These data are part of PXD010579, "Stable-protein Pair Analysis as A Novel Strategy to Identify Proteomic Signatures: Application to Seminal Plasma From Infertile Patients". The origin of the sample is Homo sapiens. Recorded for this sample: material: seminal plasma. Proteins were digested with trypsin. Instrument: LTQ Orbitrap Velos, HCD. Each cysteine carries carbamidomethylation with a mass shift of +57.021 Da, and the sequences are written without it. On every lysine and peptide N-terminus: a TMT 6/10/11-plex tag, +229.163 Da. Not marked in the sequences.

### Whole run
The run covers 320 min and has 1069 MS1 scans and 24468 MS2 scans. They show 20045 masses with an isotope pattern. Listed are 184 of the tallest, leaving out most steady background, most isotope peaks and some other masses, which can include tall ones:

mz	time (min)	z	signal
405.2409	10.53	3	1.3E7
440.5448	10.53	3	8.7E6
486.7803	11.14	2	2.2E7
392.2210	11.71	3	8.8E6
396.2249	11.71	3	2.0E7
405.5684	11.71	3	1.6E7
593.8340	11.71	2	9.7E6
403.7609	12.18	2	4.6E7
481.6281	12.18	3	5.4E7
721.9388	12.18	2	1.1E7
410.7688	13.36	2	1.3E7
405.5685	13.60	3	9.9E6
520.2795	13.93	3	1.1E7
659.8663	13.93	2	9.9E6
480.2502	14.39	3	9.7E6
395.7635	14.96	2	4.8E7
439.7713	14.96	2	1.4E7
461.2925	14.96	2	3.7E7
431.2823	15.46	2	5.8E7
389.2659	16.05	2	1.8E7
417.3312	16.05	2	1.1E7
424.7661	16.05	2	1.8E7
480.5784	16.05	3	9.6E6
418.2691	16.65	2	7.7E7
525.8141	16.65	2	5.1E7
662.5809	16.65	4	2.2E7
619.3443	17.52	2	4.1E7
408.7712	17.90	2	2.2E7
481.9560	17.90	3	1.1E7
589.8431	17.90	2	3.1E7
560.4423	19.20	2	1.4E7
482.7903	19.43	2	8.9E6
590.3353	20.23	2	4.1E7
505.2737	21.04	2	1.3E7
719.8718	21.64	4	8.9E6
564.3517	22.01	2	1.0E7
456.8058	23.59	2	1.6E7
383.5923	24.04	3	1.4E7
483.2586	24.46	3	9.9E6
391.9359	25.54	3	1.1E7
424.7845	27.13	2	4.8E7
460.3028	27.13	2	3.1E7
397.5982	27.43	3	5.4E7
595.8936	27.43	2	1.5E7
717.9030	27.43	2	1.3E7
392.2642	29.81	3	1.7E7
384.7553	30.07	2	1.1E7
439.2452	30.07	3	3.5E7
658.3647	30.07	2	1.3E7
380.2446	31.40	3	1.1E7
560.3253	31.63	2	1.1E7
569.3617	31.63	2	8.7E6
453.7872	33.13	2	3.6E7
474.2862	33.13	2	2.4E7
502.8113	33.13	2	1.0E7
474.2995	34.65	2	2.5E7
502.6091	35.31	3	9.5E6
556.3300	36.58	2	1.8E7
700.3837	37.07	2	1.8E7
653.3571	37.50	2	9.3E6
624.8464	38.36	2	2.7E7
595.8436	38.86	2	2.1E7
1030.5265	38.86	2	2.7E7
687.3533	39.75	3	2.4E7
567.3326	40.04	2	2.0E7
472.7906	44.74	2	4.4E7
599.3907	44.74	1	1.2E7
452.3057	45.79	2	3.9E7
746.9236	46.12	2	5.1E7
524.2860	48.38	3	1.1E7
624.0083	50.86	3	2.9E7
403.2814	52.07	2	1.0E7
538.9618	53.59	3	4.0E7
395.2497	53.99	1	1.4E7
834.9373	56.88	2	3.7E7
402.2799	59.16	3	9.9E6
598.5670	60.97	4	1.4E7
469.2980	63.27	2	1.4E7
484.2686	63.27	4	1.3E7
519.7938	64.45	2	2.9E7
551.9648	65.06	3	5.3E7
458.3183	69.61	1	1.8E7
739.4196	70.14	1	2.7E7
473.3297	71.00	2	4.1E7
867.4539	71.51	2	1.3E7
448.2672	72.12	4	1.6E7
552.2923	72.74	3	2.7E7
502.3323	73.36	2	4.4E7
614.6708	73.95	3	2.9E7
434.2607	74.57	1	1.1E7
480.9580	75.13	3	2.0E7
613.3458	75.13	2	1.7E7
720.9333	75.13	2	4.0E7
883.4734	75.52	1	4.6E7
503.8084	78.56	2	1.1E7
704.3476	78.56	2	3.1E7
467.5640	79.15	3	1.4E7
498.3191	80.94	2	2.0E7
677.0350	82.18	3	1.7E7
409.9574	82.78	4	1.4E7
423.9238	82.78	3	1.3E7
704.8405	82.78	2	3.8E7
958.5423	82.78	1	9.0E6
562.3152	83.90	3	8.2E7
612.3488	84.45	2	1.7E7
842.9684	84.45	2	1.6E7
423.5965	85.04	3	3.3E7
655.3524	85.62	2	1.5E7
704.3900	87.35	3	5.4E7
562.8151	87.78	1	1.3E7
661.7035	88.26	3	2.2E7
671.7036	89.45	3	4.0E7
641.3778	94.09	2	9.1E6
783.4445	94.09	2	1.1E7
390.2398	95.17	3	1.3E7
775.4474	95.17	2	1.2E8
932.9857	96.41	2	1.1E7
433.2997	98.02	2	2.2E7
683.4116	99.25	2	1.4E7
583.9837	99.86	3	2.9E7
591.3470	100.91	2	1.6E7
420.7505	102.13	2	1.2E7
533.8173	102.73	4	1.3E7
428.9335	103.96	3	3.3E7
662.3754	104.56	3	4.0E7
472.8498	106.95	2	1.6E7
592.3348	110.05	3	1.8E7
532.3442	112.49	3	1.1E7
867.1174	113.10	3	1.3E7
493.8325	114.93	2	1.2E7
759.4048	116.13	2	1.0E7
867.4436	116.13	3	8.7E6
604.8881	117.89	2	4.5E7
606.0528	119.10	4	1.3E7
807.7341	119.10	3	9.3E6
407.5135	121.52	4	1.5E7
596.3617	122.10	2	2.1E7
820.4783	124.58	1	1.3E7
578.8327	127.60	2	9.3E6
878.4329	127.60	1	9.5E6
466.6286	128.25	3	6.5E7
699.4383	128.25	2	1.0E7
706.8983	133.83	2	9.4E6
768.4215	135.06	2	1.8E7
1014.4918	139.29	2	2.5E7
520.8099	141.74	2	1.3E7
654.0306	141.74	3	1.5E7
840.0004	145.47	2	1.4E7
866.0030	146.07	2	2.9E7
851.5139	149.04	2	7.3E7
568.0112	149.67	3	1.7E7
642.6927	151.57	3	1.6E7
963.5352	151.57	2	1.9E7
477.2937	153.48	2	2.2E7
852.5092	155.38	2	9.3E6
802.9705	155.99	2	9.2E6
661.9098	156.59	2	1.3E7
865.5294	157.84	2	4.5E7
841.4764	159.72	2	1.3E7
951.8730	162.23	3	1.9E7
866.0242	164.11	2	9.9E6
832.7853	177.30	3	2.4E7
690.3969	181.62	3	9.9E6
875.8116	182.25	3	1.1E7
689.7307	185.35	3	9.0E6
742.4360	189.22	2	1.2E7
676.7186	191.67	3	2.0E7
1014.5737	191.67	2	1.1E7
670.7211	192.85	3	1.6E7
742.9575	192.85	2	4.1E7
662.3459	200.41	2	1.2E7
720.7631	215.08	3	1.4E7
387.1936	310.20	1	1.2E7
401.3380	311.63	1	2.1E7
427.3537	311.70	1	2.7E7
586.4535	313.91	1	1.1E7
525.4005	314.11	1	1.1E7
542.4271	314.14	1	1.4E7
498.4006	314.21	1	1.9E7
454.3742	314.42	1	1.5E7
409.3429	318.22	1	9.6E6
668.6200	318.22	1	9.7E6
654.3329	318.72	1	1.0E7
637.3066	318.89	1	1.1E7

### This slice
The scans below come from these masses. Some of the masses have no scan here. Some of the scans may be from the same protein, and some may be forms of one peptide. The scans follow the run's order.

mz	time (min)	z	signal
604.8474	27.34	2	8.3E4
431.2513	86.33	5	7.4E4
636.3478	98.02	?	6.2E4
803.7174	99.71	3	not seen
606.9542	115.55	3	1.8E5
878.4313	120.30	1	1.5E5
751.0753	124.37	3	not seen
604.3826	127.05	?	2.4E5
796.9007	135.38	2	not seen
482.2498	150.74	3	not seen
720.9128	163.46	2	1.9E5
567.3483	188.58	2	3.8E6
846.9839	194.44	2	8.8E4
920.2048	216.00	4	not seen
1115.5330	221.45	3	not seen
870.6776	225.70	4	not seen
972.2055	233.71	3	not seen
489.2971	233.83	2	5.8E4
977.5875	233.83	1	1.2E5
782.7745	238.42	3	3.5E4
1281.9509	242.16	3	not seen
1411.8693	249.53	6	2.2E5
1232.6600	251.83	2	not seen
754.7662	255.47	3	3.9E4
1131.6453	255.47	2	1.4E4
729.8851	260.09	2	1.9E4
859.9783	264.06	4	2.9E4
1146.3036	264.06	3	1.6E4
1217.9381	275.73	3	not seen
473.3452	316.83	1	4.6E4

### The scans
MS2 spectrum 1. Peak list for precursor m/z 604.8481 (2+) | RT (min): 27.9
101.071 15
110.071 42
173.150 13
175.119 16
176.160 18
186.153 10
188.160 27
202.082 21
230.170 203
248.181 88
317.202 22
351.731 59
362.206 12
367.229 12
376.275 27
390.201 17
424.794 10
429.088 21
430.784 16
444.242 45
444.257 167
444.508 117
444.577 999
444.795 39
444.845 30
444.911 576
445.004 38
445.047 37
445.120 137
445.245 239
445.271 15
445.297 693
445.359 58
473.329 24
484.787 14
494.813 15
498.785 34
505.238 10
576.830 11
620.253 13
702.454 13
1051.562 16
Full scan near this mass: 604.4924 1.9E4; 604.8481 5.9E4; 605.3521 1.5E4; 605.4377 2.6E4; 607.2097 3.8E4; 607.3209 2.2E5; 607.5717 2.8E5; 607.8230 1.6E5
Peptide matches: unidentified

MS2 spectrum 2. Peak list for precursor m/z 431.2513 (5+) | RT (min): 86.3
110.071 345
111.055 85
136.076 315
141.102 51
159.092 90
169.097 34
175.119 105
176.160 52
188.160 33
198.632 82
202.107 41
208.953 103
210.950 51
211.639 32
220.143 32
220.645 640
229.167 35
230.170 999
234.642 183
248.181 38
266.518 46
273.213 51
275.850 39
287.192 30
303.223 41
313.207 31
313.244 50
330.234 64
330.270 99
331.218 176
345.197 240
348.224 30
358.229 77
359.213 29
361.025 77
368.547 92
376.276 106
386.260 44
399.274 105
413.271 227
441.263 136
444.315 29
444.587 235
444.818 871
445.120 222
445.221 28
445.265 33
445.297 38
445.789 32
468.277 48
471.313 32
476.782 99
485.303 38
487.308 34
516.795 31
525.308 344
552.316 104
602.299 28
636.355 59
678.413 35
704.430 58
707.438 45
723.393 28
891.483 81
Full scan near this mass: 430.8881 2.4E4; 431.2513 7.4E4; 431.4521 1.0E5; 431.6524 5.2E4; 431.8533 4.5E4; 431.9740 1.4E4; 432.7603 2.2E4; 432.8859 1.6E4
Peptide matches:
  THKYDPAWKYR [99%]
From: Gastricsin (PGC, P20142)
Peak labels:
110.071 345 H immonium
111.055 85 none
136.076 315 Y immonium
141.102 51 none
159.092 90 W immonium
169.097 34 none
175.119 105 y1
176.160 52 none
188.160 33 none
198.632 82 none
202.107 41 none
208.953 103 none
210.950 51 none
211.639 32 none
220.143 32 none
220.645 640 none
229.167 35 none
230.170 999 whole tag
234.642 183 b2²⁺
248.181 38 none
266.518 46 none
273.213 51 none
275.850 39 b3³⁺
287.192 30 none
303.223 41 a1
313.207 31 none
313.244 50 none
330.234 64 none
330.270 99 none
331.218 176 b1
345.197 240 none
348.224 30 y3²⁺
358.229 77 none
359.213 29 none
361.025 77 none
368.547 92 b5³⁺
376.276 106 none
386.260 44 none
399.274 105 none
413.271 227 b3²⁺
441.263 136 y4²⁺
444.315 29 none
444.587 235 none
444.818 871 none
445.120 222 none
445.221 28 none
445.265 33 none
445.297 38 none
445.789 32 none
468.277 48 b2
471.313 32 none
476.782 99 y5²⁺
485.303 38 none
487.308 34 none
516.795 31 y6-NH3²⁺
525.308 344 y6²⁺
552.316 104 b5²⁺
602.299 28 none
636.355 59 b7²⁺
678.413 35 y3-NH3
704.430 58 none
707.438 45 none
723.393 28 none
891.483 81 none

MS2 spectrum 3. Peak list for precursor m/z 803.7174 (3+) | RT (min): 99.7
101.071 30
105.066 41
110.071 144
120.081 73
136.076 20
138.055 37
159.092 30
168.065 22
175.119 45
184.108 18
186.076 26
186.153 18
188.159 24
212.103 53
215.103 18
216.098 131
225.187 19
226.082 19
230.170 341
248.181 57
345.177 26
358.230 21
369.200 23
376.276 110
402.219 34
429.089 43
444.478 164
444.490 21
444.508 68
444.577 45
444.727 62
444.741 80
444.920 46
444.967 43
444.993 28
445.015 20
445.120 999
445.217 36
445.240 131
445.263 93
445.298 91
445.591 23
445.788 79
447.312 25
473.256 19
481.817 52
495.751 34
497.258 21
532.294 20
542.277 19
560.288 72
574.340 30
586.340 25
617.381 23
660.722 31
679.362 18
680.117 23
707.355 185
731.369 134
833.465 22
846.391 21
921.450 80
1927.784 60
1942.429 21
Peptide matches:
  GDGTFVDAAASAGVDDPHQHGR [90%]
From: Cartilage acidic protein 1 (CRTAC1, Q9NQ79)
Peak labels:
101.071 30 Q immonium
105.066 41 none
110.071 144 H immonium
120.081 73 F immonium
136.076 20 none
138.055 37 none
159.092 30 none
168.065 22 none
175.119 45 y1
184.108 18 none
186.076 26 none
186.153 18 none
188.159 24 none
212.103 53 none
215.103 18 none
216.098 131 none
225.187 19 none
226.082 19 none
230.170 341 whole tag
248.181 57 none
345.177 26 none
358.230 21 none
369.200 23 y3
376.276 110 none
402.219 34 b2
429.089 43 none
444.478 164 none
444.490 21 none
444.508 68 none
444.577 45 none
444.727 62 none
444.741 80 none
444.920 46 none
444.967 43 none
444.993 28 none
445.015 20 none
445.120 999 none
445.217 36 none
445.240 131 none
445.263 93 none
445.298 91 none
445.591 23 none
445.788 79 none
447.312 25 none
473.256 19 none
481.817 52 none
495.751 34 none
497.258 21 y4
532.294 20 a4
542.277 19 b4-H2O
560.288 72 b4
574.340 30 none
586.340 25 none
617.381 23 none
660.722 31 none
679.362 18 a5
680.117 23 none
707.355 185 b5
731.369 134 y6
833.465 22 none
846.391 21 y7
921.450 80 b7
1927.784 60 none
1942.429 21 none

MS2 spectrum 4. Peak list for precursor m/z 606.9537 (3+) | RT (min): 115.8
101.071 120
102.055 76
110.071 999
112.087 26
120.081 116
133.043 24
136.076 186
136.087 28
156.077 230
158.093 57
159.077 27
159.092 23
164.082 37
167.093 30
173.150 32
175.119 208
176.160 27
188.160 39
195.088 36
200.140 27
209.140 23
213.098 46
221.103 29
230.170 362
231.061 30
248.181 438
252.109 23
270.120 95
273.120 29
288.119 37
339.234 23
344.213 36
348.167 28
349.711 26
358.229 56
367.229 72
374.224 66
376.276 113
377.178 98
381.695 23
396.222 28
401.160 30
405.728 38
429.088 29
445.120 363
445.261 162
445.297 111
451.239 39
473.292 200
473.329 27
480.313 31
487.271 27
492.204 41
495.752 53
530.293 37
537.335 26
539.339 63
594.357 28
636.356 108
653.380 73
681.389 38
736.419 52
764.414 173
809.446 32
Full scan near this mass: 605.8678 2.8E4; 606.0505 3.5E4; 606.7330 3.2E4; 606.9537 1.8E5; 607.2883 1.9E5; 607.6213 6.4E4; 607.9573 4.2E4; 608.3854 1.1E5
Peptide matches:
  SGVYQHVTGEMMGGH [99%]
From: Cathepsin B (CTSB, P07858)
Peak labels:
101.071 120 Q immonium
102.055 76 E immonium
110.071 999 H immonium
112.087 26 none
120.081 116 none
133.043 24 none
136.076 186 Y immonium
136.087 28 none
156.077 230 y1
158.093 57 none
159.077 27 none
159.092 23 none
164.082 37 none
167.093 30 none
173.150 32 none
175.119 208 none
176.160 27 none
188.160 39 none
195.088 36 y2-H2O
200.140 27 none
209.140 23 none
213.098 46 y2
221.103 29 none
230.170 362 whole tag
231.061 30 none
248.181 438 none
252.109 23 y3-H2O
270.120 95 y3
273.120 29 none
288.119 37 int. TGE
339.234 23 none
344.213 36 none
348.167 28 none
349.711 26 none
358.229 56 none
367.229 72 none
374.224 66 b2
376.276 113 none
377.178 98 none
381.695 23 none
396.222 28 none
401.160 30 y4
405.728 38 none
429.088 29 none
445.120 363 none
445.261 162 none
445.297 111 a3
451.239 39 b6²⁺
473.292 200 b3
473.329 27 none
480.313 31 none
487.271 27 none
492.204 41 none
495.752 53 none
530.293 37 none
537.335 26 none
539.339 63 none
594.357 28 none
636.356 108 b4
653.380 73 none
681.389 38 none
736.419 52 a5
764.414 173 b5
809.446 32 none

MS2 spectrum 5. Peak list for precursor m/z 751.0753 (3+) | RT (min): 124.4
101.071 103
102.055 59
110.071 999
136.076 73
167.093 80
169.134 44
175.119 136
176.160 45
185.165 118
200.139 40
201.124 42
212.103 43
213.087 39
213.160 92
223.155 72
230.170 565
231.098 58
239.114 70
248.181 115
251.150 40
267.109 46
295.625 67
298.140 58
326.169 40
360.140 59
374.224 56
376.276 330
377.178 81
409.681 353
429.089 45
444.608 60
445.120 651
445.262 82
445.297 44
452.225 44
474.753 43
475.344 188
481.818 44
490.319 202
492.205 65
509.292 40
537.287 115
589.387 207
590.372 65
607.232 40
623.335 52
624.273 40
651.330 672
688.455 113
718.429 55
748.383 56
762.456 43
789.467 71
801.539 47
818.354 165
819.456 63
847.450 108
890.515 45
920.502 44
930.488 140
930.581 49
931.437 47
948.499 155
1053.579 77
Peptide matches:
  GSYNPVTHIYTAQDVK [99%]
From: Beta-hexosaminidase subunit alpha (HEXA, P06865)
Peak labels:
101.071 103 Q immonium
102.055 59 none
110.071 999 H immonium
136.076 73 Y immonium
167.093 80 none
169.134 44 none
175.119 136 none
176.160 45 none
185.165 118 none
200.139 40 none
201.124 42 int. VT
212.103 43 int. NP
213.087 39 none
213.160 92 none
223.155 72 int. HI-CO
230.170 565 whole tag
231.098 58 none
239.114 70 int. TH
248.181 115 none
251.150 40 int. HI
267.109 46 none
295.625 67 none
298.140 58 none
326.169 40 none
360.140 59 none
374.224 56 b2
376.276 330 y1
377.178 81 none
409.681 353 none
429.089 45 none
444.608 60 none
445.120 651 none
445.262 82 none
445.297 44 none
452.225 44 none
474.753 43 none
475.344 188 y2
481.818 44 none
490.319 202 none
492.205 65 none
509.292 40 a3
537.287 115 b3
589.387 207 none
590.372 65 y3
607.232 40 none
623.335 52 a4
624.273 40 none
651.330 672 b4
688.455 113 none
718.429 55 y4
748.383 56 b5
762.456 43 none
789.467 71 y5
801.539 47 none
818.354 165 none
819.456 63 a6
847.450 108 b6
890.515 45 y6
920.502 44 a7
930.488 140 b7-H2O
930.581 49 none
931.437 47 none
948.499 155 b7
1053.579 77 y7

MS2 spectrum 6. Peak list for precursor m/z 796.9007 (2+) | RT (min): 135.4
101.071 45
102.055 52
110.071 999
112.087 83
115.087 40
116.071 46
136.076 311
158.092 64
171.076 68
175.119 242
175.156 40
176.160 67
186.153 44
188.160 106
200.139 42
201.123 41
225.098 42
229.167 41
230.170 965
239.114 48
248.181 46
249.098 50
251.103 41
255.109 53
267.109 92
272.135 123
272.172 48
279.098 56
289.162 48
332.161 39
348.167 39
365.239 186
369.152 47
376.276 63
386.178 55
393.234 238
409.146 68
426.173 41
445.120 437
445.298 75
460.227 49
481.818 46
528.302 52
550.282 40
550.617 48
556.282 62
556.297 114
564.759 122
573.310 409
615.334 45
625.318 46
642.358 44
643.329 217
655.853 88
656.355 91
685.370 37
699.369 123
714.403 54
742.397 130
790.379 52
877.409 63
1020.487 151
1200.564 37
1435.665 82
Peptide matches:
  YYSVYDLGNNR [99%]
From: Gastricsin (PGC, P20142)
Peak labels:
101.071 45 none
102.055 52 none
110.071 999 none
112.087 83 R-NH3 immonium
115.087 40 none
116.071 46 none
136.076 311 Y immonium
158.092 64 y1-NH3
171.076 68 none
175.119 242 y1
175.156 40 none
176.160 67 none
186.153 44 none
188.160 106 none
200.139 42 none
201.123 41 none
225.098 42 none
229.167 41 none
230.170 965 whole tag
239.114 48 none
248.181 46 none
249.098 50 none
251.103 41 none
255.109 53 none
267.109 92 none
272.135 123 y2-NH3
272.172 48 none
279.098 56 none
289.162 48 y2
332.161 39 none
348.167 39 none
365.239 186 a1
369.152 47 none
376.276 63 none
386.178 55 y3-NH3
393.234 238 b1
409.146 68 none
426.173 41 none
445.120 437 none
445.298 75 none
460.227 49 y4
481.818 46 none
528.302 52 a2
550.282 40 none
550.617 48 none
556.282 62 y5-NH3
556.297 114 b2
564.759 122 none
573.310 409 y5
615.334 45 a3
625.318 46 b3-H2O
642.358 44 none
643.329 217 b3
655.853 88 none
656.355 91 none
685.370 37 none
699.369 123 none
714.403 54 a4
742.397 130 b4
790.379 52 none
877.409 63 none
1020.487 151 b6
1200.564 37 y10
1435.665 82 none

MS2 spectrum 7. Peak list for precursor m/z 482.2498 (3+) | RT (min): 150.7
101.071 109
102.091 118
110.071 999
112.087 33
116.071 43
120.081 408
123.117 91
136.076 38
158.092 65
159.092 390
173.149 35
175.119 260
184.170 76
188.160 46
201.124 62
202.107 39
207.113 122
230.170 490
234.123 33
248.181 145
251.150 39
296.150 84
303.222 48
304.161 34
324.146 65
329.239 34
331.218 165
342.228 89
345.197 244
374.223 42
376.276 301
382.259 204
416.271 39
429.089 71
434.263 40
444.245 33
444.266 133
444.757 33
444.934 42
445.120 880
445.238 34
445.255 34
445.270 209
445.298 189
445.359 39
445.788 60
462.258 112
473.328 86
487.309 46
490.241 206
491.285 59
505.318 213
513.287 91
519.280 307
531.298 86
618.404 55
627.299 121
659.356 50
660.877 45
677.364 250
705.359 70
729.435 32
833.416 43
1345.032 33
Peptide matches:
  TMGWLHWER [99%]
From: Alpha-galactosidase A (GLA, P06280)
Peak labels:
101.071 109 none
102.091 118 none
110.071 999 H immonium
112.087 33 R-NH3 immonium
116.071 43 none
120.081 408 none
123.117 91 none
136.076 38 none
158.092 65 y1-NH3
159.092 390 W immonium
173.149 35 none
175.119 260 y1
184.170 76 none
188.160 46 none
201.124 62 none
202.107 39 none
207.113 122 none
230.170 490 whole tag
234.123 33 none
248.181 145 none
251.150 39 none
296.150 84 none
303.222 48 a1
304.161 34 y2
324.146 65 none
329.239 34 none
331.218 165 b1
342.228 89 none
345.197 244 none
374.223 42 none
376.276 301 none
382.259 204 none
416.271 39 none
429.089 71 none
434.263 40 a2
444.245 33 b2-H2O
444.266 133 none
444.757 33 none
444.934 42 none
445.120 880 none
445.238 34 none
445.255 34 none
445.270 209 none
445.298 189 none
445.359 39 none
445.788 60 none
462.258 112 b2
473.328 86 none
487.309 46 none
490.241 206 y3
491.285 59 a3
505.318 213 none
513.287 91 none
519.280 307 b3
531.298 86 none
618.404 55 none
627.299 121 y4
659.356 50 none
660.877 45 none
677.364 250 a4
705.359 70 b4
729.435 32 none
833.416 43 none
1345.032 33 none

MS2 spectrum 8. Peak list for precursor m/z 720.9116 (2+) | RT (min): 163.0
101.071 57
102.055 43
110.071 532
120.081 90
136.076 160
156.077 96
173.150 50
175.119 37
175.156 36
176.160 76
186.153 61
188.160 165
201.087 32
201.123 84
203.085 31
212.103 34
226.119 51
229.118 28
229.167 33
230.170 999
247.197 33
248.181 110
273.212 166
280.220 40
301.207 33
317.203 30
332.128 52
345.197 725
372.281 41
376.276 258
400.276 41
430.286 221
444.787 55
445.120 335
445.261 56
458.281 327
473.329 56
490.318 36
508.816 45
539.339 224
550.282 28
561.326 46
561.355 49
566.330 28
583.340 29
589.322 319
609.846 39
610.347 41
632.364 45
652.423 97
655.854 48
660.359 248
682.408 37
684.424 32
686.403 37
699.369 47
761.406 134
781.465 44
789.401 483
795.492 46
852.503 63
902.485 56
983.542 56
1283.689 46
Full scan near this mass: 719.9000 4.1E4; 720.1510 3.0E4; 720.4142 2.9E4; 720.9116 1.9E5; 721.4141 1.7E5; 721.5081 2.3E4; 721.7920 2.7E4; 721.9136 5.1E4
Peptide matches:
  DIMAEIYK [99%]
From: Cathepsin B (CTSB, P07858)
Peak labels:
101.071 57 none
102.055 43 E immonium
110.071 532 none
120.081 90 none
136.076 160 Y immonium
156.077 96 none
173.150 50 none
175.119 37 none
175.156 36 none
176.160 76 none
186.153 61 none
188.160 165 none
201.087 32 int. AE
201.123 84 none
203.085 31 int. MA
212.103 34 none
226.119 51 none
229.118 28 none
229.167 33 none
230.170 999 whole tag
247.197 33 none
248.181 110 none
273.212 166 none
280.220 40 none
301.207 33 none
317.203 30 a1
332.128 52 int. MAE
345.197 725 b1
372.281 41 none
376.276 258 y1
400.276 41 none
430.286 221 a2
444.787 55 none
445.120 335 none
445.261 56 none
458.281 327 b2
473.329 56 none
490.318 36 none
508.816 45 none
539.339 224 y2
550.282 28 none
561.326 46 a3
561.355 49 none
566.330 28 none
583.340 29 none
589.322 319 b3
609.846 39 none
610.347 41 none
632.364 45 a4
652.423 97 y3
655.854 48 none
660.359 248 b4
682.408 37 none
684.424 32 none
686.403 37 none
699.369 47 none
761.406 134 a5
781.465 44 y4
789.401 483 b5
795.492 46 none
852.503 63 y5
902.485 56 b6
983.542 56 y6
1283.689 46 none

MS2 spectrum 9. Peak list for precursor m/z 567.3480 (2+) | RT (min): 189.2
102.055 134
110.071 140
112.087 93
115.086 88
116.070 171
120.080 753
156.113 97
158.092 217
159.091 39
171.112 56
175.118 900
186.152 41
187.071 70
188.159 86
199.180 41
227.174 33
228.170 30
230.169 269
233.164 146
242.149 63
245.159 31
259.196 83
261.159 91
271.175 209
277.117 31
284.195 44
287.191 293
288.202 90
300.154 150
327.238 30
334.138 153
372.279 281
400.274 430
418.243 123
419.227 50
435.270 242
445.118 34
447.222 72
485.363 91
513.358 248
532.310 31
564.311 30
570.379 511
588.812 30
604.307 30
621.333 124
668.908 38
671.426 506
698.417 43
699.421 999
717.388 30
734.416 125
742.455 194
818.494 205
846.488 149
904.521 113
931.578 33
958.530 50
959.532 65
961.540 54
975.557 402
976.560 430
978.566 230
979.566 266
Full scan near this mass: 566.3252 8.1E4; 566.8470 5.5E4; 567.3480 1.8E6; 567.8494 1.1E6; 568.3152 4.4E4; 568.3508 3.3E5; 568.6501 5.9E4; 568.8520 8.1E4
Peptide matches:
  GLLGEFLR [99%]
From: Gastricsin (PGC, P20142)
Peak labels:
102.055 134 E immonium
110.071 140 none
112.087 93 R-NH3 immonium
115.086 88 none
116.070 171 none
120.080 753 F immonium
156.113 97 none
158.092 217 y1-NH3
159.091 39 none
171.112 56 int. LG
175.118 900 y1
186.152 41 none
187.071 70 int. GE
188.159 86 none
199.180 41 int. LL-CO
227.174 33 int. LL
228.170 30 none
230.169 269 whole tag
233.164 146 int. FL-CO
242.149 63 none
245.159 31 none
259.196 83 a1
261.159 91 int. FL
271.175 209 y2-NH3
277.117 31 int. EF
284.195 44 int. LLG
287.191 293 b1
288.202 90 y2
300.154 150 int. LGE
327.238 30 none
334.138 153 int. GEF
372.279 281 a2
400.274 430 b2
418.243 123 y3-NH3
419.227 50 none
435.270 242 y3
445.118 34 none
447.222 72 int. LGEF
485.363 91 a3
513.358 248 b3
532.310 31 none
564.311 30 y4
570.379 511 b4
588.812 30 none
604.307 30 y5-NH3
621.333 124 y5
668.908 38 none
671.426 506 a5
698.417 43 none
699.421 999 b5
717.388 30 y6-NH3
734.416 125 y6
742.455 194 none
818.494 205 a6
846.488 149 b6
904.521 113 none
931.578 33 none
958.530 50 none
959.532 65 none
961.540 54 none
975.557 402 none
976.560 430 none
978.566 230 none
979.566 266 none

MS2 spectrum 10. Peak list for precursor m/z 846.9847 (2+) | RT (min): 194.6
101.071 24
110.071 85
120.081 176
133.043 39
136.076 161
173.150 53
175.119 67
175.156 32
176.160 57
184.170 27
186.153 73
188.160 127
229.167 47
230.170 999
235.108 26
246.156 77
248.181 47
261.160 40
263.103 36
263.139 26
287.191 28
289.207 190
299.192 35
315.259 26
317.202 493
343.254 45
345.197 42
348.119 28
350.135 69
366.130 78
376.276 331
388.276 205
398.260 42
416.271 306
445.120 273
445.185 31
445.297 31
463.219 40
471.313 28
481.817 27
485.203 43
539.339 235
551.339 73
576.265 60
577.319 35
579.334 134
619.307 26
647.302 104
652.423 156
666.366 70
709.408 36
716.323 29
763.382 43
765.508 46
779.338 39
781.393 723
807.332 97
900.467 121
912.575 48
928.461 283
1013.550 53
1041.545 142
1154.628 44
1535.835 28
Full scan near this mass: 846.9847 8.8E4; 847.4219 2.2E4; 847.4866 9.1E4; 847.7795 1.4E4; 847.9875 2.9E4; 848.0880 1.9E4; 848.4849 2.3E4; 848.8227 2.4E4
Peptide matches:
  SVYSDFLLYK [99%]
From: Cathepsin B (CTSB, P07858)
Peak labels:
101.071 24 none
110.071 85 none
120.081 176 F immonium
133.043 39 none
136.076 161 Y immonium
173.150 53 none
175.119 67 none
175.156 32 none
176.160 57 none
184.170 27 none
186.153 73 none
188.160 127 none
229.167 47 none
230.170 999 whole tag
235.108 26 int. DF-CO
246.156 77 none
248.181 47 none
261.160 40 int. FL
263.103 36 int. DF
263.139 26 int. VY
287.191 28 none
289.207 190 a1
299.192 35 none
315.259 26 none
317.202 493 b1
343.254 45 none
345.197 42 none
348.119 28 int. YSD-H2O
350.135 69 int. SDF
366.130 78 int. YSD
376.276 331 y1
388.276 205 a2
398.260 42 b2-H2O
416.271 306 b2
445.120 273 none
445.185 31 none
445.297 31 none
463.219 40 int. SDFL
471.313 28 none
481.817 27 none
485.203 43 none
539.339 235 y2
551.339 73 a3
576.265 60 none
577.319 35 none
579.334 134 b3
619.307 26 none
647.302 104 none
652.423 156 y3
666.366 70 b4
709.408 36 none
716.323 29 none
763.382 43 b5-H2O
765.508 46 y4
779.338 39 none
781.393 723 b5
807.332 97 none
900.467 121 a6
912.575 48 y5
928.461 283 b6
1013.550 53 a7
1041.545 142 b7
1154.628 44 b8
1535.835 28 none

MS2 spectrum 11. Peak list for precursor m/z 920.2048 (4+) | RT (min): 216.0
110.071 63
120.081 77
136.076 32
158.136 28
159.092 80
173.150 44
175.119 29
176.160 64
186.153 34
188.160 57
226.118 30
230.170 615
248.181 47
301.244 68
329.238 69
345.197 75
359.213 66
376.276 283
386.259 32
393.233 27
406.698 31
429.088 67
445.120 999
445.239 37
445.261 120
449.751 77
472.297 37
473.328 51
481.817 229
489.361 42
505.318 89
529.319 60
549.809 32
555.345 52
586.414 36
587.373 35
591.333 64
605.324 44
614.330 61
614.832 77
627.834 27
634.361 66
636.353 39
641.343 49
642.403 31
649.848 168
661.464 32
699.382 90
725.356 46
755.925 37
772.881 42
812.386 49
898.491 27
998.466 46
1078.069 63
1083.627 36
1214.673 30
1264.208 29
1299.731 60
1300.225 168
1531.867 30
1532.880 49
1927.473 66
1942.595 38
Peptide matches:
  DGWHSWPIAHQWPQGPSAVDAAFSWEEK [90%]
From: Hemopexin (HPX, P02790)
Peak labels:
110.071 63 H immonium
120.081 77 F immonium
136.076 32 none
158.136 28 none
159.092 80 W immonium
173.150 44 none
175.119 29 none
176.160 64 none
186.153 34 none
188.160 57 none
226.118 30 none
230.170 615 whole tag
248.181 47 none
301.244 68 none
329.238 69 none
345.197 75 b1
359.213 66 none
376.276 283 y1
386.259 32 none
393.233 27 none
406.698 31 b5²⁺
429.088 67 none
445.120 999 none
445.239 37 none
445.261 120 none
449.751 77 none
472.297 37 none
473.328 51 none
481.817 229 none
489.361 42 none
505.318 89 y2
529.319 60 none
549.809 32 none
555.345 52 none
586.414 36 none
587.373 35 none
591.333 64 none
605.324 44 none
614.330 61 none
614.832 77 none
627.834 27 none
634.361 66 y3
636.353 39 none
641.343 49 none
642.403 31 none
649.848 168 none
661.464 32 none
699.382 90 none
725.356 46 b4
755.925 37 none
772.881 42 b11²⁺
812.386 49 b5
898.491 27 none
998.466 46 b6
1078.069 63 none
1083.627 36 none
1214.673 30 none
1264.208 29 none
1299.731 60 none
1300.225 168 none
1531.867 30 none
1532.880 49 none
1927.473 66 none
1942.595 38 none

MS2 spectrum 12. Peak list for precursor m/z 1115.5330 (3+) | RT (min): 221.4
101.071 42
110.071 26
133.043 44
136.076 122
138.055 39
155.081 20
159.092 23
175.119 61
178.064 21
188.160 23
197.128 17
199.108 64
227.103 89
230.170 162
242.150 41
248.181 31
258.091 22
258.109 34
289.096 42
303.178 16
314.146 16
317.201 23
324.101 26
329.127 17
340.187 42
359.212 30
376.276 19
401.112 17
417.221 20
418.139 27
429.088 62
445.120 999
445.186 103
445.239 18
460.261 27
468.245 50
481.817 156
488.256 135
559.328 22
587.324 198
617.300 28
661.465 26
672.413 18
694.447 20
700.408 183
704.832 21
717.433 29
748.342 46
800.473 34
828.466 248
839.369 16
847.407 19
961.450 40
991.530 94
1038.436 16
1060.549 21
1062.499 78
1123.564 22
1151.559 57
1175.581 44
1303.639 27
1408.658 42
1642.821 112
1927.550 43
Peptide matches:
  EEVLQYCQEMYPELQITNVMEANQR [99%]
From: Amyloid beta precursor like protein 2 (APLP2, Q06481)
Peak labels:
101.071 42 Q immonium
110.071 26 none
133.043 44 C(cam) immonium
136.076 122 Y immonium
138.055 39 none
155.081 20 none
159.092 23 none
175.119 61 y1
178.064 21 none
188.160 23 none
197.128 17 none
199.108 64 none
227.103 89 none
230.170 162 whole tag
242.150 41 none
248.181 31 none
258.091 22 none
258.109 34 none
289.096 42 none
303.178 16 y2
314.146 16 int. ANQ
317.201 23 none
324.101 26 none
329.127 17 none
340.187 42 int. PEL
359.212 30 b1
376.276 19 none
401.112 17 none
417.221 20 y3
418.139 27 int. CQE
429.088 62 none
445.120 999 none
445.186 103 none
445.239 18 none
460.261 27 a2
468.245 50 int. PELQ
481.817 156 none
488.256 135 b2
559.328 22 a3
587.324 198 b3
617.300 28 y5
661.465 26 none
672.413 18 a4
694.447 20 none
700.408 183 b4
704.832 21 none
717.433 29 none
748.342 46 y6
800.473 34 a5
828.466 248 b5
839.369 16 none
847.407 19 y7
961.450 40 y8
991.530 94 b6
1038.436 16 none
1060.549 21 none
1062.499 78 y9
1123.564 22 a7
1151.559 57 b7
1175.581 44 y10
1303.639 27 y11
1408.658 42 b9
1642.821 112 y14
1927.550 43 none

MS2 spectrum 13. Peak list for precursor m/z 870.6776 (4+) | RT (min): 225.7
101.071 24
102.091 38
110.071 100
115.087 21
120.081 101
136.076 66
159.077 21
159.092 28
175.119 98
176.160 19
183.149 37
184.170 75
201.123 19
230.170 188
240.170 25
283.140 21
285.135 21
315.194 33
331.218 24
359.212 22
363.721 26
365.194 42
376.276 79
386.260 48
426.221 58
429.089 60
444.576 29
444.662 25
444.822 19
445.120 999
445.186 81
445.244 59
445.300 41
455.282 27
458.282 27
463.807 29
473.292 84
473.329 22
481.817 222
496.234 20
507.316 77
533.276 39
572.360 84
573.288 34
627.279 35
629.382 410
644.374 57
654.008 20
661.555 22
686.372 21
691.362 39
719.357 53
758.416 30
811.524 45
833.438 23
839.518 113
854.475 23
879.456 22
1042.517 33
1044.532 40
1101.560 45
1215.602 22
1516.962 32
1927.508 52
Peptide matches:
  GVSVGPILSSSASDIFCDNENGPNFLFHNR [90%]
From: Cartilage acidic protein 1 (CRTAC1, Q9NQ79)
Peak labels:
101.071 24 none
102.091 38 none
110.071 100 H immonium
115.087 21 none
120.081 101 F immonium
136.076 66 none
159.077 21 none
159.092 28 none
175.119 98 y1
176.160 19 none
183.149 37 none
184.170 75 none
201.123 19 none
230.170 188 whole tag
240.170 25 none
283.140 21 none
285.135 21 none
315.194 33 none
331.218 24 none
359.212 22 none
363.721 26 none
365.194 42 none
376.276 79 none
386.260 48 b2
426.221 58 y3
429.089 60 none
444.576 29 none
444.662 25 none
444.822 19 none
445.120 999 none
445.186 81 none
445.244 59 none
445.300 41 a3
455.282 27 b3-H2O
458.282 27 none
463.807 29 none
473.292 84 b3
473.329 22 none
481.817 222 none
496.234 20 none
507.316 77 none
533.276 39 none
572.360 84 b4
573.288 34 y4
627.279 35 none
629.382 410 b5
644.374 57 none
654.008 20 none
661.555 22 none
686.372 21 y5
691.362 39 none
719.357 53 none
758.416 30 none
811.524 45 a7
833.438 23 y6
839.518 113 b7
854.475 23 none
879.456 22 none
1042.517 33 none
1044.532 40 y8
1101.560 45 y9
1215.602 22 y10
1516.962 32 none
1927.508 52 none

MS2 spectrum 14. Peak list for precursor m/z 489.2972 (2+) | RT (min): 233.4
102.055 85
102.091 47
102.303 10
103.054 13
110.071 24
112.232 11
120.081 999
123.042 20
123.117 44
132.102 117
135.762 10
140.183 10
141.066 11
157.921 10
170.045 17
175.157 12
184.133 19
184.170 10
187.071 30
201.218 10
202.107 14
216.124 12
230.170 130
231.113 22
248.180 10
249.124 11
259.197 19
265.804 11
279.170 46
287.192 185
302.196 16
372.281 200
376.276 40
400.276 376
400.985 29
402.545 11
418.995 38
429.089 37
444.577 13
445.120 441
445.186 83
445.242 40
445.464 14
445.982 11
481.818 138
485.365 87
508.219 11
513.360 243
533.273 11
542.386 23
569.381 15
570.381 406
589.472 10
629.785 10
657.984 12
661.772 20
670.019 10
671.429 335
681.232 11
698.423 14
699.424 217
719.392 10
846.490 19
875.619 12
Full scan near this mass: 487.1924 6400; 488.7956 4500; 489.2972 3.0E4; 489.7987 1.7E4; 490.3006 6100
Against scan 9, the neutral mass is about 156.10 Da lighter. Recurring here: that scan's b1, b2, b3, b4, b5 and b6. Moved by the same mass: that scan's y2 to 132.102 (y1 here), y3 to 279.170 (y2 here).
Peptide matches:
  GLLGEFL [95%]
From: Gastricsin (PGC, P20142)
Peak labels:
102.055 85 E immonium
102.091 47 none
102.303 10 none
103.054 13 none
110.071 24 none
112.232 11 none
120.081 999 F immonium
123.042 20 none
123.117 44 none
132.102 117 y1
135.762 10 none
140.183 10 none
141.066 11 none
157.921 10 none
170.045 17 none
175.157 12 none
184.133 19 none
184.170 10 none
187.071 30 int. GE
201.218 10 none
202.107 14 none
216.124 12 none
230.170 130 whole tag
231.113 22 none
248.180 10 none
249.124 11 none
259.197 19 a1
265.804 11 none
279.170 46 y2
287.192 185 b1
302.196 16 none
372.281 200 a2
376.276 40 none
400.276 376 b2
400.985 29 none
402.545 11 none
418.995 38 none
429.089 37 none
444.577 13 none
445.120 441 none
445.186 83 none
445.242 40 none
445.464 14 none
445.982 11 none
481.818 138 none
485.365 87 a3
508.219 11 none
513.360 243 b3
533.273 11 none
542.386 23 a4
569.381 15 none
570.381 406 b4
589.472 10 none
629.785 10 none
657.984 12 none
661.772 20 none
670.019 10 none
671.429 335 a5
681.232 11 none
698.423 14 none
699.424 217 b5
719.392 10 none
846.490 19 b6
875.619 12 none

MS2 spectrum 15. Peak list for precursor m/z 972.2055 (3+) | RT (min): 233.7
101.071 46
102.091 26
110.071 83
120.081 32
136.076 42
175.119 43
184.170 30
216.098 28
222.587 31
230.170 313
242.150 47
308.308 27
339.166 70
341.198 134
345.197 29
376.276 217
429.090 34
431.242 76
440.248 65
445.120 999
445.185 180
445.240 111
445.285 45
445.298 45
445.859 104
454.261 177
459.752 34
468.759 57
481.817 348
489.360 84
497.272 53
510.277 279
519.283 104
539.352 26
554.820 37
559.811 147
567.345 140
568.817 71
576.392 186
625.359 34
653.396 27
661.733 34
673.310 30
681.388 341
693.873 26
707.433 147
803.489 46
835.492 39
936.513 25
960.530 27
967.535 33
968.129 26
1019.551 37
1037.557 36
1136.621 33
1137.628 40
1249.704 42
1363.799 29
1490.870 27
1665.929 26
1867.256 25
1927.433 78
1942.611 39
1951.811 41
Peptide matches:
  SHINPTGTVLLQLENTMQMSLK at M+1 [99%]
From: Alpha-galactosidase A (GLA, P06280)
Peak labels:
101.071 46 Q immonium
102.091 26 none
110.071 83 H immonium
120.081 32 none
136.076 42 none
175.119 43 none
184.170 30 none
216.098 28 int. NT
222.587 31 none
230.170 313 whole tag
242.150 47 int. LQ
308.308 27 none
339.166 70 none
341.198 134 b4²⁺
345.197 29 none
376.276 217 y1
429.090 34 none
431.242 76 b6-H2O²⁺
440.248 65 b6²⁺
445.120 999 none
445.185 180 none
445.240 111 none
445.285 45 none
445.298 45 none
445.859 104 none
454.261 177 b2
459.752 34 b7-H2O²⁺
468.759 57 b7²⁺
481.817 348 none
489.360 84 y2
497.272 53 none
510.277 279 b8-H2O²⁺
519.283 104 b8²⁺
539.352 26 a3
554.820 37 none
559.811 147 b9-H2O²⁺
567.345 140 b3
568.817 71 b9²⁺
576.392 186 y3
625.359 34 b10²⁺
653.396 27 a4
661.733 34 none
673.310 30 none
681.388 341 b4
693.873 26 none
707.433 147 y4
803.489 46 none
835.492 39 y5
936.513 25 b7
960.530 27 none
967.535 33 none
968.129 26 none
1019.551 37 b8-H2O
1037.557 36 b8
1136.621 33 b9
1137.628 40 b9 iso1
1249.704 42 b10
1363.799 29 none
1490.870 27 none
1665.929 26 none
1867.256 25 none
1927.433 78 none
1942.611 39 none
1951.811 41 none

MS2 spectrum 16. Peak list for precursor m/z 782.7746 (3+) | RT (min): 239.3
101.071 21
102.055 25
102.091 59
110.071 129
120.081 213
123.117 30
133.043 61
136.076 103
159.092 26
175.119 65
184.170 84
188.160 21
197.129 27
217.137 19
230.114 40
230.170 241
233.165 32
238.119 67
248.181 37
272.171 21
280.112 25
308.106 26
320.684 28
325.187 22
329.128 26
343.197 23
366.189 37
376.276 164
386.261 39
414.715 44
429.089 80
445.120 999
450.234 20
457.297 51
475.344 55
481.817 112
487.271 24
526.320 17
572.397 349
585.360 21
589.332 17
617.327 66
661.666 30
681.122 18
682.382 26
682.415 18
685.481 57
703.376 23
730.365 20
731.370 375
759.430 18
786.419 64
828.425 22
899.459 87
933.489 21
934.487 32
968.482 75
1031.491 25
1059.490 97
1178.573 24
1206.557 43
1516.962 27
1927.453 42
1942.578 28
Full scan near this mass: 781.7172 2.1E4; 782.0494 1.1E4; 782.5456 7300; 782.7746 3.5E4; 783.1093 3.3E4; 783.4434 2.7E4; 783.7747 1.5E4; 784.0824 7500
Peptide matches:
  GVACNPACFITQLLPVK [99%]
From: Alpha-galactosidase A (GLA, P06280)
Peak labels:
101.071 21 Q immonium
102.055 25 none
102.091 59 none
110.071 129 none
120.081 213 F immonium
123.117 30 none
133.043 61 C(cam) immonium
136.076 103 none
159.092 26 none
175.119 65 none
184.170 84 none
188.160 21 none
197.129 27 none
217.137 19 none
230.114 40 none
230.170 241 whole tag
233.165 32 none
238.119 67 none
248.181 37 none
272.171 21 none
280.112 25 none
308.106 26 none
320.684 28 none
325.187 22 int. ITQ-H2O
329.128 26 int. PAC
343.197 23 int. ITQ
366.189 37 none
376.276 164 y1
386.261 39 b2
414.715 44 none
429.089 80 none
445.120 999 none
450.234 20 none
457.297 51 b3
475.344 55 y2
481.817 112 none
487.271 24 none
526.320 17 none
572.397 349 y3
585.360 21 none
589.332 17 a4
617.327 66 b4
661.666 30 none
681.122 18 none
682.382 26 none
682.415 18 none
685.481 57 y4
703.376 23 a5
730.365 20 none
731.370 375 b5
759.430 18 none
786.419 64 none
828.425 22 b6
899.459 87 b7
933.489 21 none
934.487 32 none
968.482 75 none
1031.491 25 a8
1059.490 97 b8
1178.573 24 none
1206.557 43 b9
1516.962 27 none
1927.453 42 none
1942.578 28 none

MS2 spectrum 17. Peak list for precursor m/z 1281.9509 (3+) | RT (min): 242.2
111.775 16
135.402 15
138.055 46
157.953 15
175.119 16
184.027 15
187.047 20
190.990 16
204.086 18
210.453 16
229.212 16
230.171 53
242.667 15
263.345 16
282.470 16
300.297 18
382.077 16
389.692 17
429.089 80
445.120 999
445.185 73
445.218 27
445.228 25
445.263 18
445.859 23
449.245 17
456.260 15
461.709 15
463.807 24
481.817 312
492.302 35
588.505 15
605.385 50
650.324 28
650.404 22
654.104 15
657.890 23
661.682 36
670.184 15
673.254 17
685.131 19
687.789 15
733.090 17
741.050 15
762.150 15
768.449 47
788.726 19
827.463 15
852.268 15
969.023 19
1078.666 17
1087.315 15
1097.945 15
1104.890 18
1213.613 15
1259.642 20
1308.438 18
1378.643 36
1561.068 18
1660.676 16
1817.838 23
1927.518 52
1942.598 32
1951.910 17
Peptide matches:
  YVLYPNNFQFQYDVSSAAQPGCSVLDEAFQR at M+1 [60%]
From: Beta-hexosaminidase subunit alpha (HEXA, P06865), if the peptide is right
Peak labels:
111.775 16 none
135.402 15 none
138.055 46 none
157.953 15 none
175.119 16 y1
184.027 15 none
187.047 20 none
190.990 16 none
204.086 18 none
210.453 16 none
229.212 16 none
230.171 53 whole tag
242.667 15 none
263.345 16 none
282.470 16 none
300.297 18 none
382.077 16 none
389.692 17 none
429.089 80 none
445.120 999 none
445.185 73 none
445.218 27 none
445.228 25 none
445.263 18 none
445.859 23 none
449.245 17 none
456.260 15 none
461.709 15 none
463.807 24 none
481.817 312 none
492.302 35 b2
588.505 15 none
605.385 50 b3
650.324 28 y5
650.404 22 none
654.104 15 none
657.890 23 none
661.682 36 none
670.184 15 none
673.254 17 none
685.131 19 none
687.789 15 none
733.090 17 none
741.050 15 none
762.150 15 none
768.449 47 b4
788.726 19 none
827.463 15 none
852.268 15 none
969.023 19 none
1078.666 17 none
1087.315 15 none
1097.945 15 none
1104.890 18 none
1213.613 15 none
1259.642 20 none
1308.438 18 none
1378.643 36 y12
1561.068 18 none
1660.676 16 none
1817.838 23 none
1927.518 52 none
1942.598 32 none
1951.910 17 none

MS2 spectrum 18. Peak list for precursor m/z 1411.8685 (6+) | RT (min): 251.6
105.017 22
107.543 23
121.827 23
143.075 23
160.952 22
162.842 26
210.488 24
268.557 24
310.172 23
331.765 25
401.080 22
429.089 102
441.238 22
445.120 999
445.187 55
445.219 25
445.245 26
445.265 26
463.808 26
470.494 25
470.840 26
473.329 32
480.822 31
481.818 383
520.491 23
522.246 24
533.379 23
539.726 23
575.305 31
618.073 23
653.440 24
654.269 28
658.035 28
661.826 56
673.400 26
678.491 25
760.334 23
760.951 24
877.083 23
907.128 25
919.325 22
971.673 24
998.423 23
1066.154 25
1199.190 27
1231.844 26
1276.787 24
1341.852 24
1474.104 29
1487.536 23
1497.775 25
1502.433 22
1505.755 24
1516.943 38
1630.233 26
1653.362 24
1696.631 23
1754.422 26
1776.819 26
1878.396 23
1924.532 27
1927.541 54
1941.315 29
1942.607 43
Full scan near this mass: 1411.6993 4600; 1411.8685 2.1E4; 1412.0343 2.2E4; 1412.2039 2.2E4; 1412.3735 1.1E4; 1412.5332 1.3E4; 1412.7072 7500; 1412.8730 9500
Peptide matches: no peptide assigned

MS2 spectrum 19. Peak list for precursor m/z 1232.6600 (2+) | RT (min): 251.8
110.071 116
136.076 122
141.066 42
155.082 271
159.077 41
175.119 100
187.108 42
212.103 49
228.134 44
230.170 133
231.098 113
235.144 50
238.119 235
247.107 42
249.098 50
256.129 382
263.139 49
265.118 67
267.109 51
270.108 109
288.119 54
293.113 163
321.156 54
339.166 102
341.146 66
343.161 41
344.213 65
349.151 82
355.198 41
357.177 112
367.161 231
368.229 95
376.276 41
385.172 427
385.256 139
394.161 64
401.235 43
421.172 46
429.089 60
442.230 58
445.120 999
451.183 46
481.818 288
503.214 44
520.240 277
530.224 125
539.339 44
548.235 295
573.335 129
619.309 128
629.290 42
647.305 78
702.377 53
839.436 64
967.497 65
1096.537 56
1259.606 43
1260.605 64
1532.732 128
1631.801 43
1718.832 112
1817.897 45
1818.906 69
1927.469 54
Peptide matches:
  NGPVEGAFSVYSDFLLYK [60%]
From: Cathepsin B (CTSB, P07858), if the peptide is right
Peak labels:
110.071 116 none
136.076 122 Y immonium
141.066 42 none
155.082 271 none
159.077 41 none
175.119 100 none
187.108 42 none
212.103 49 none
228.134 44 none
230.170 133 whole tag
231.098 113 none
235.144 50 none
238.119 235 none
247.107 42 none
249.098 50 none
256.129 382 none
263.139 49 none
265.118 67 none
267.109 51 none
270.108 109 none
288.119 54 none
293.113 163 none
321.156 54 none
339.166 102 none
341.146 66 none
343.161 41 none
344.213 65 b1
349.151 82 none
355.198 41 none
357.177 112 none
367.161 231 none
368.229 95 none
376.276 41 y1
385.172 427 none
385.256 139 none
394.161 64 none
401.235 43 b2
421.172 46 none
429.089 60 none
442.230 58 none
445.120 999 none
451.183 46 none
481.818 288 none
503.214 44 none
520.240 277 none
530.224 125 none
539.339 44 y2
548.235 295 none
573.335 129 none
619.309 128 none
629.290 42 none
647.305 78 none
702.377 53 none
839.436 64 none
967.497 65 none
1096.537 56 none
1259.606 43 none
1260.605 64 none
1532.732 128 none
1631.801 43 none
1718.832 112 none
1817.897 45 none
1818.906 69 none
1927.469 54 none

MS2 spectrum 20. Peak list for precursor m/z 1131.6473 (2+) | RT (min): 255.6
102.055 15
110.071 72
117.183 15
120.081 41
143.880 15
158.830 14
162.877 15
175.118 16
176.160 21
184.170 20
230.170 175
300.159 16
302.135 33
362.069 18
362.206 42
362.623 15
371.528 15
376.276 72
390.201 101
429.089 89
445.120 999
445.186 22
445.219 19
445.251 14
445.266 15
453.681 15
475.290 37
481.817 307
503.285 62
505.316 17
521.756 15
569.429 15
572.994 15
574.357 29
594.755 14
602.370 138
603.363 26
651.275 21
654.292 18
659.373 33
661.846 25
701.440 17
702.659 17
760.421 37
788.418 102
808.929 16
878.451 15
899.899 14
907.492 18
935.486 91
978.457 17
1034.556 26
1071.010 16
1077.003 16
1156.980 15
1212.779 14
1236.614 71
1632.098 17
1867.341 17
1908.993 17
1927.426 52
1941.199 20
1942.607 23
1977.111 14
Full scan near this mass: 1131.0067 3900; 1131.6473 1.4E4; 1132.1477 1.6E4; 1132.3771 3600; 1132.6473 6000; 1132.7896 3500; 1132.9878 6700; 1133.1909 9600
Peptide matches:
  CLVGEFVSDVLLVPEK [99%]
From: Amyloid beta precursor like protein 2 (APLP2, Q06481)
Peak labels:
102.055 15 E immonium
110.071 72 none
117.183 15 none
120.081 41 F immonium
143.880 15 none
158.830 14 none
162.877 15 none
175.118 16 none
176.160 21 none
184.170 20 none
230.170 175 whole tag
300.159 16 none
302.135 33 int. VSD
362.069 18 none
362.206 42 a1
362.623 15 none
371.528 15 none
376.276 72 y1
390.201 101 b1
429.089 89 none
445.120 999 none
445.186 22 none
445.219 19 none
445.251 14 none
445.266 15 none
453.681 15 none
475.290 37 a2
481.817 307 none
503.285 62 b2
505.316 17 y2
521.756 15 none
569.429 15 none
572.994 15 none
574.357 29 a3
594.755 14 none
602.370 138 y3
603.363 26 none
651.275 21 none
654.292 18 none
659.373 33 b4
661.846 25 none
701.440 17 y4
702.659 17 none
760.421 37 a5
788.418 102 b5
808.929 16 none
878.451 15 none
899.899 14 none
907.492 18 a6
935.486 91 b6
978.457 17 none
1034.556 26 b7
1071.010 16 none
1077.003 16 none
1156.980 15 none
1212.779 14 none
1236.614 71 b9
1632.098 17 none
1867.341 17 none
1908.993 17 none
1927.426 52 none
1941.199 20 none
1942.607 23 none
1977.111 14 none

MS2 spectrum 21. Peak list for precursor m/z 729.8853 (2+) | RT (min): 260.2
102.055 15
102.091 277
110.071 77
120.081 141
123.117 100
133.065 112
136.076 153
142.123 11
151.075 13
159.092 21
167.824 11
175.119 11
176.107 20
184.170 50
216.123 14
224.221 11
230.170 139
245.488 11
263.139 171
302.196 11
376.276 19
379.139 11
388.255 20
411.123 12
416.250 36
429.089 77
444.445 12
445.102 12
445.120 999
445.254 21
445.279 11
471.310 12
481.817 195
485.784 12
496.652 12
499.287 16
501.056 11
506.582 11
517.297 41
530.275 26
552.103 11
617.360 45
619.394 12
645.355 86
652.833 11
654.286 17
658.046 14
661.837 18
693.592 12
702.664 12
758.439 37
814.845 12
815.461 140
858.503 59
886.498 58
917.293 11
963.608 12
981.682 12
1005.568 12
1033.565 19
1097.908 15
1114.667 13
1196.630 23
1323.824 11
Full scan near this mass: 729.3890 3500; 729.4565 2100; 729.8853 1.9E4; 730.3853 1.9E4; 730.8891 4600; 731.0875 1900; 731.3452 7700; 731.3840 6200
Peptide matches:
  WTQLGAFYPF [99%]
From: Lysosomal alpha-glucosidase (GAA, P10253)
Peak labels:
102.055 15 none
102.091 277 none
110.071 77 none
120.081 141 F immonium
123.117 100 none
133.065 112 none
136.076 153 Y immonium
142.123 11 none
151.075 13 none
159.092 21 W immonium
167.824 11 none
175.119 11 none
176.107 20 none
184.170 50 none
216.123 14 none
224.221 11 none
230.170 139 whole tag
245.488 11 none
263.139 171 y2
302.196 11 none
376.276 19 none
379.139 11 none
388.255 20 a1
411.123 12 none
416.250 36 b1
429.089 77 none
444.445 12 none
445.102 12 none
445.120 999 none
445.254 21 none
445.279 11 none
471.310 12 none
481.817 195 none
485.784 12 none
496.652 12 none
499.287 16 b2-H2O
501.056 11 none
506.582 11 none
517.297 41 b2
530.275 26 none
552.103 11 none
617.360 45 a3
619.394 12 none
645.355 86 b3
652.833 11 none
654.286 17 none
658.046 14 none
661.837 18 none
693.592 12 none
702.664 12 none
758.439 37 b4
814.845 12 none
815.461 140 b5
858.503 59 a6
886.498 58 b6
917.293 11 none
963.608 12 none
981.682 12 none
1005.568 12 a7
1033.565 19 b7
1097.908 15 none
1114.667 13 none
1196.630 23 b8
1323.824 11 none

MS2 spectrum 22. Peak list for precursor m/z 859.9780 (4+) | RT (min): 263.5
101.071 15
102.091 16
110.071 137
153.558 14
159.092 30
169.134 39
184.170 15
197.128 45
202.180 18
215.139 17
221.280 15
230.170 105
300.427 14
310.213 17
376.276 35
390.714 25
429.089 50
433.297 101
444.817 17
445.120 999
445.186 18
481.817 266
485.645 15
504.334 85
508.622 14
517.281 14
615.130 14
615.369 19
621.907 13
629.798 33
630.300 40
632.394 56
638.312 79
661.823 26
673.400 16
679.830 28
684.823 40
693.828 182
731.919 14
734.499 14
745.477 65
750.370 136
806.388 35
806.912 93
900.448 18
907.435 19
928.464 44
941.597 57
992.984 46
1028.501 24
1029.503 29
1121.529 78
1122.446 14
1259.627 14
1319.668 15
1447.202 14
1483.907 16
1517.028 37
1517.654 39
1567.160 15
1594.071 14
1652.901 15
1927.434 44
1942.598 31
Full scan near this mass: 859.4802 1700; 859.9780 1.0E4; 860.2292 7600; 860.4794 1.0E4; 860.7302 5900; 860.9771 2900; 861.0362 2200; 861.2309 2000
Peptide matches:
  DSSTWTVDHQLLWGEALLITPVLQAGK [99%]
From: Lysosomal alpha-glucosidase (GAA, P10253)
Peak labels:
101.071 15 Q immonium
102.091 16 none
110.071 137 H immonium
153.558 14 none
159.092 30 W immonium
169.134 39 none
184.170 15 none
197.128 45 none
202.180 18 none
215.139 17 none
221.280 15 none
230.170 105 whole tag
300.427 14 none
310.213 17 int. PVL
376.276 35 y1
390.714 25 none
429.089 50 none
433.297 101 y2
444.817 17 none
445.120 999 none
445.186 18 none
481.817 266 none
485.645 15 none
504.334 85 y3
508.622 14 none
517.281 14 none
615.130 14 none
615.369 19 y4-NH3
621.907 13 none
629.798 33 b9²⁺
630.300 40 b9²⁺ iso1
632.394 56 y4
638.312 79 none
661.823 26 none
673.400 16 none
679.830 28 none
684.823 40 b10-H2O²⁺
693.828 182 b10²⁺
731.919 14 none
734.499 14 none
745.477 65 y5
750.370 136 b11²⁺
806.388 35 b5
806.912 93 b12²⁺
900.448 18 none
907.435 19 b6
928.464 44 b14²⁺
941.597 57 y7
992.984 46 b15²⁺
1028.501 24 b16²⁺
1029.503 29 none
1121.529 78 b8
1122.446 14 none
1259.627 14 none
1319.668 15 none
1447.202 14 none
1483.907 16 none
1517.028 37 none
1517.654 39 none
1567.160 15 none
1594.071 14 none
1652.901 15 none
1927.434 44 none
1942.598 31 none

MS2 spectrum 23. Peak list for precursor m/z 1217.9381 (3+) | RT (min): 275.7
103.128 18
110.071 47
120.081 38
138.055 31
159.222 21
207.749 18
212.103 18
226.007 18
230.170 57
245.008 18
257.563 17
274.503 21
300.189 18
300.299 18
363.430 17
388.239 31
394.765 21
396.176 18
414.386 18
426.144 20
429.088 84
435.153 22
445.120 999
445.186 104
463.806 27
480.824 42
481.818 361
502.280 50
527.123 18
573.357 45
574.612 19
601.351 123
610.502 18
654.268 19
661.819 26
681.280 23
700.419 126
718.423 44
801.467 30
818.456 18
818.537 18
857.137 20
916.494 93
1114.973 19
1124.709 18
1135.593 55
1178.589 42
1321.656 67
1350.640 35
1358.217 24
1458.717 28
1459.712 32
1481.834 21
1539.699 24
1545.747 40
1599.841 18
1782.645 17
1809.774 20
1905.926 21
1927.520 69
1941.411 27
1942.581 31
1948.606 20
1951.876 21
Peptide matches:
  GTGGVVTDFDGDGMLDLILSHGESMAQPLSVFR at M+1 [90%]
From: Cartilage acidic protein 1 (CRTAC1, Q9NQ79)
Peak labels:
103.128 18 none
110.071 47 H immonium
120.081 38 F immonium
138.055 31 none
159.222 21 none
207.749 18 none
212.103 18 none
226.007 18 none
230.170 57 whole tag
245.008 18 none
257.563 17 none
274.503 21 none
300.189 18 int. VVT
300.299 18 none
363.430 17 none
388.239 31 b2
394.765 21 none
396.176 18 none
414.386 18 none
426.144 20 none
429.088 84 none
435.153 22 int. DFDG
445.120 999 none
445.186 104 none
463.806 27 none
480.824 42 none
481.818 361 none
502.280 50 b4
527.123 18 none
573.357 45 a5
574.612 19 none
601.351 123 b5
610.502 18 none
654.268 19 none
661.819 26 none
681.280 23 none
700.419 126 b6
718.423 44 y6
801.467 30 b7
818.456 18 none
818.537 18 none
857.137 20 none
916.494 93 b8
1114.973 19 none
1124.709 18 none
1135.593 55 y10
1178.589 42 b10
1321.656 67 y12
1350.640 35 b12
1358.217 24 none
1458.717 28 y13
1459.712 32 y13 iso1
1481.834 21 none
1539.699 24 none
1545.747 40 y14
1599.841 18 none
1782.645 17 none
1809.774 20 none
1905.926 21 none
1927.520 69 none
1941.411 27 none
1942.581 31 none
1948.606 20 none
1951.876 21 none

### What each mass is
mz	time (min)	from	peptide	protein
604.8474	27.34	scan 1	no label	-
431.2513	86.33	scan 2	THKYDPAWKYR	PGC
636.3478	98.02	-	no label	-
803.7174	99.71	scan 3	GDGTFVDAAASAGVDDPHQHGR	CRTAC1
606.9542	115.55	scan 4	SGVYQHVTGEMMGGH	CTSB
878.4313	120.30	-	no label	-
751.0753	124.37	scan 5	GSYNPVTHIYTAQDVK	HEXA
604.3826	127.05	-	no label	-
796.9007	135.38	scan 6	YYSVYDLGNNR	PGC
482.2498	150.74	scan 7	TMGWLHWER	GLA
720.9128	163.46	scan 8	DIMAEIYK	CTSB
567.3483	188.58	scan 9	GLLGEFLR	PGC
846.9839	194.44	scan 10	SVYSDFLLYK	CTSB
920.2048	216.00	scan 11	DGWHSWPIAHQWPQGPSAVDAAFSWEEK	HPX
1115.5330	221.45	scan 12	EEVLQYCQEMYPELQITNVMEANQR	APLP2
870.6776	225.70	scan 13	GVSVGPILSSSASDIFCDNENGPNFLFHNR	CRTAC1
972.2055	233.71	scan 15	SHINPTGTVLLQLENTMQMSLK at M+1	GLA
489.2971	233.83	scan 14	GLLGEFL	PGC
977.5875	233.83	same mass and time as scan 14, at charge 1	GLLGEFL	PGC
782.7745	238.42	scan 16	GVACNPACFITQLLPVK	GLA
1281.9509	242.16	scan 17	YVLYPNNFQFQYDVSSAAQPGCSVLDEAFQR at M+1 (uncertain)	HEXA, if the peptide is right
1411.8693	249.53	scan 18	no label	-
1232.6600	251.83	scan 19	NGPVEGAFSVYSDFLLYK (uncertain)	CTSB, if the peptide is right
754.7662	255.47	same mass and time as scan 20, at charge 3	CLVGEFVSDVLLVPEK	APLP2
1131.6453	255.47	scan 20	CLVGEFVSDVLLVPEK	APLP2
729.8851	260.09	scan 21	WTQLGAFYPF	GAA
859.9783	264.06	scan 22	DSSTWTVDHQLLWGEALLITPVLQAGK	GAA
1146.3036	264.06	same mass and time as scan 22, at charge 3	DSSTWTVDHQLLWGEALLITPVLQAGK	GAA
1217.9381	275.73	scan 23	GTGGVVTDFDGDGMLDLILSHGESMAQPLSVFR at M+1	CRTAC1
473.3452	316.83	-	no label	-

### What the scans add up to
- Scans 2, 6, 9 and 14: 4 peptides of Gastricsin (PGC, P20142). These scans cover residues 37-55 and 371-381 of its 388 residues.
- Scans 3, 13 and 23: 3 peptides of Cartilage acidic protein 1 (CRTAC1, Q9NQ79). These scans cover residues 242-293 and 404-436 of its 661 residues.
- Scans 4, 8 and 10: 3 peptides of Cathepsin B (CTSB, P07858). These scans cover residues 238-245 and 254-278 of its 339 residues. Scan 19 may belong here too.
- Scans 7, 15 and 16: 3 peptides of Alpha-galactosidase A (GLA, P06280). These scans cover residues 41-49, 375-391 and 405-426 of its 429 residues.
- Scans 12 and 20: 2 peptides of Amyloid beta precursor like protein 2 (APLP2, Q06481). These scans cover residues 85-109 and 133-148 of its 763 residues.
- Scans 21 and 22: 2 peptides of Lysosomal alpha-glucosidase (GAA, P10253). These scans cover residues 661-670 and 734-760 of its 952 residues.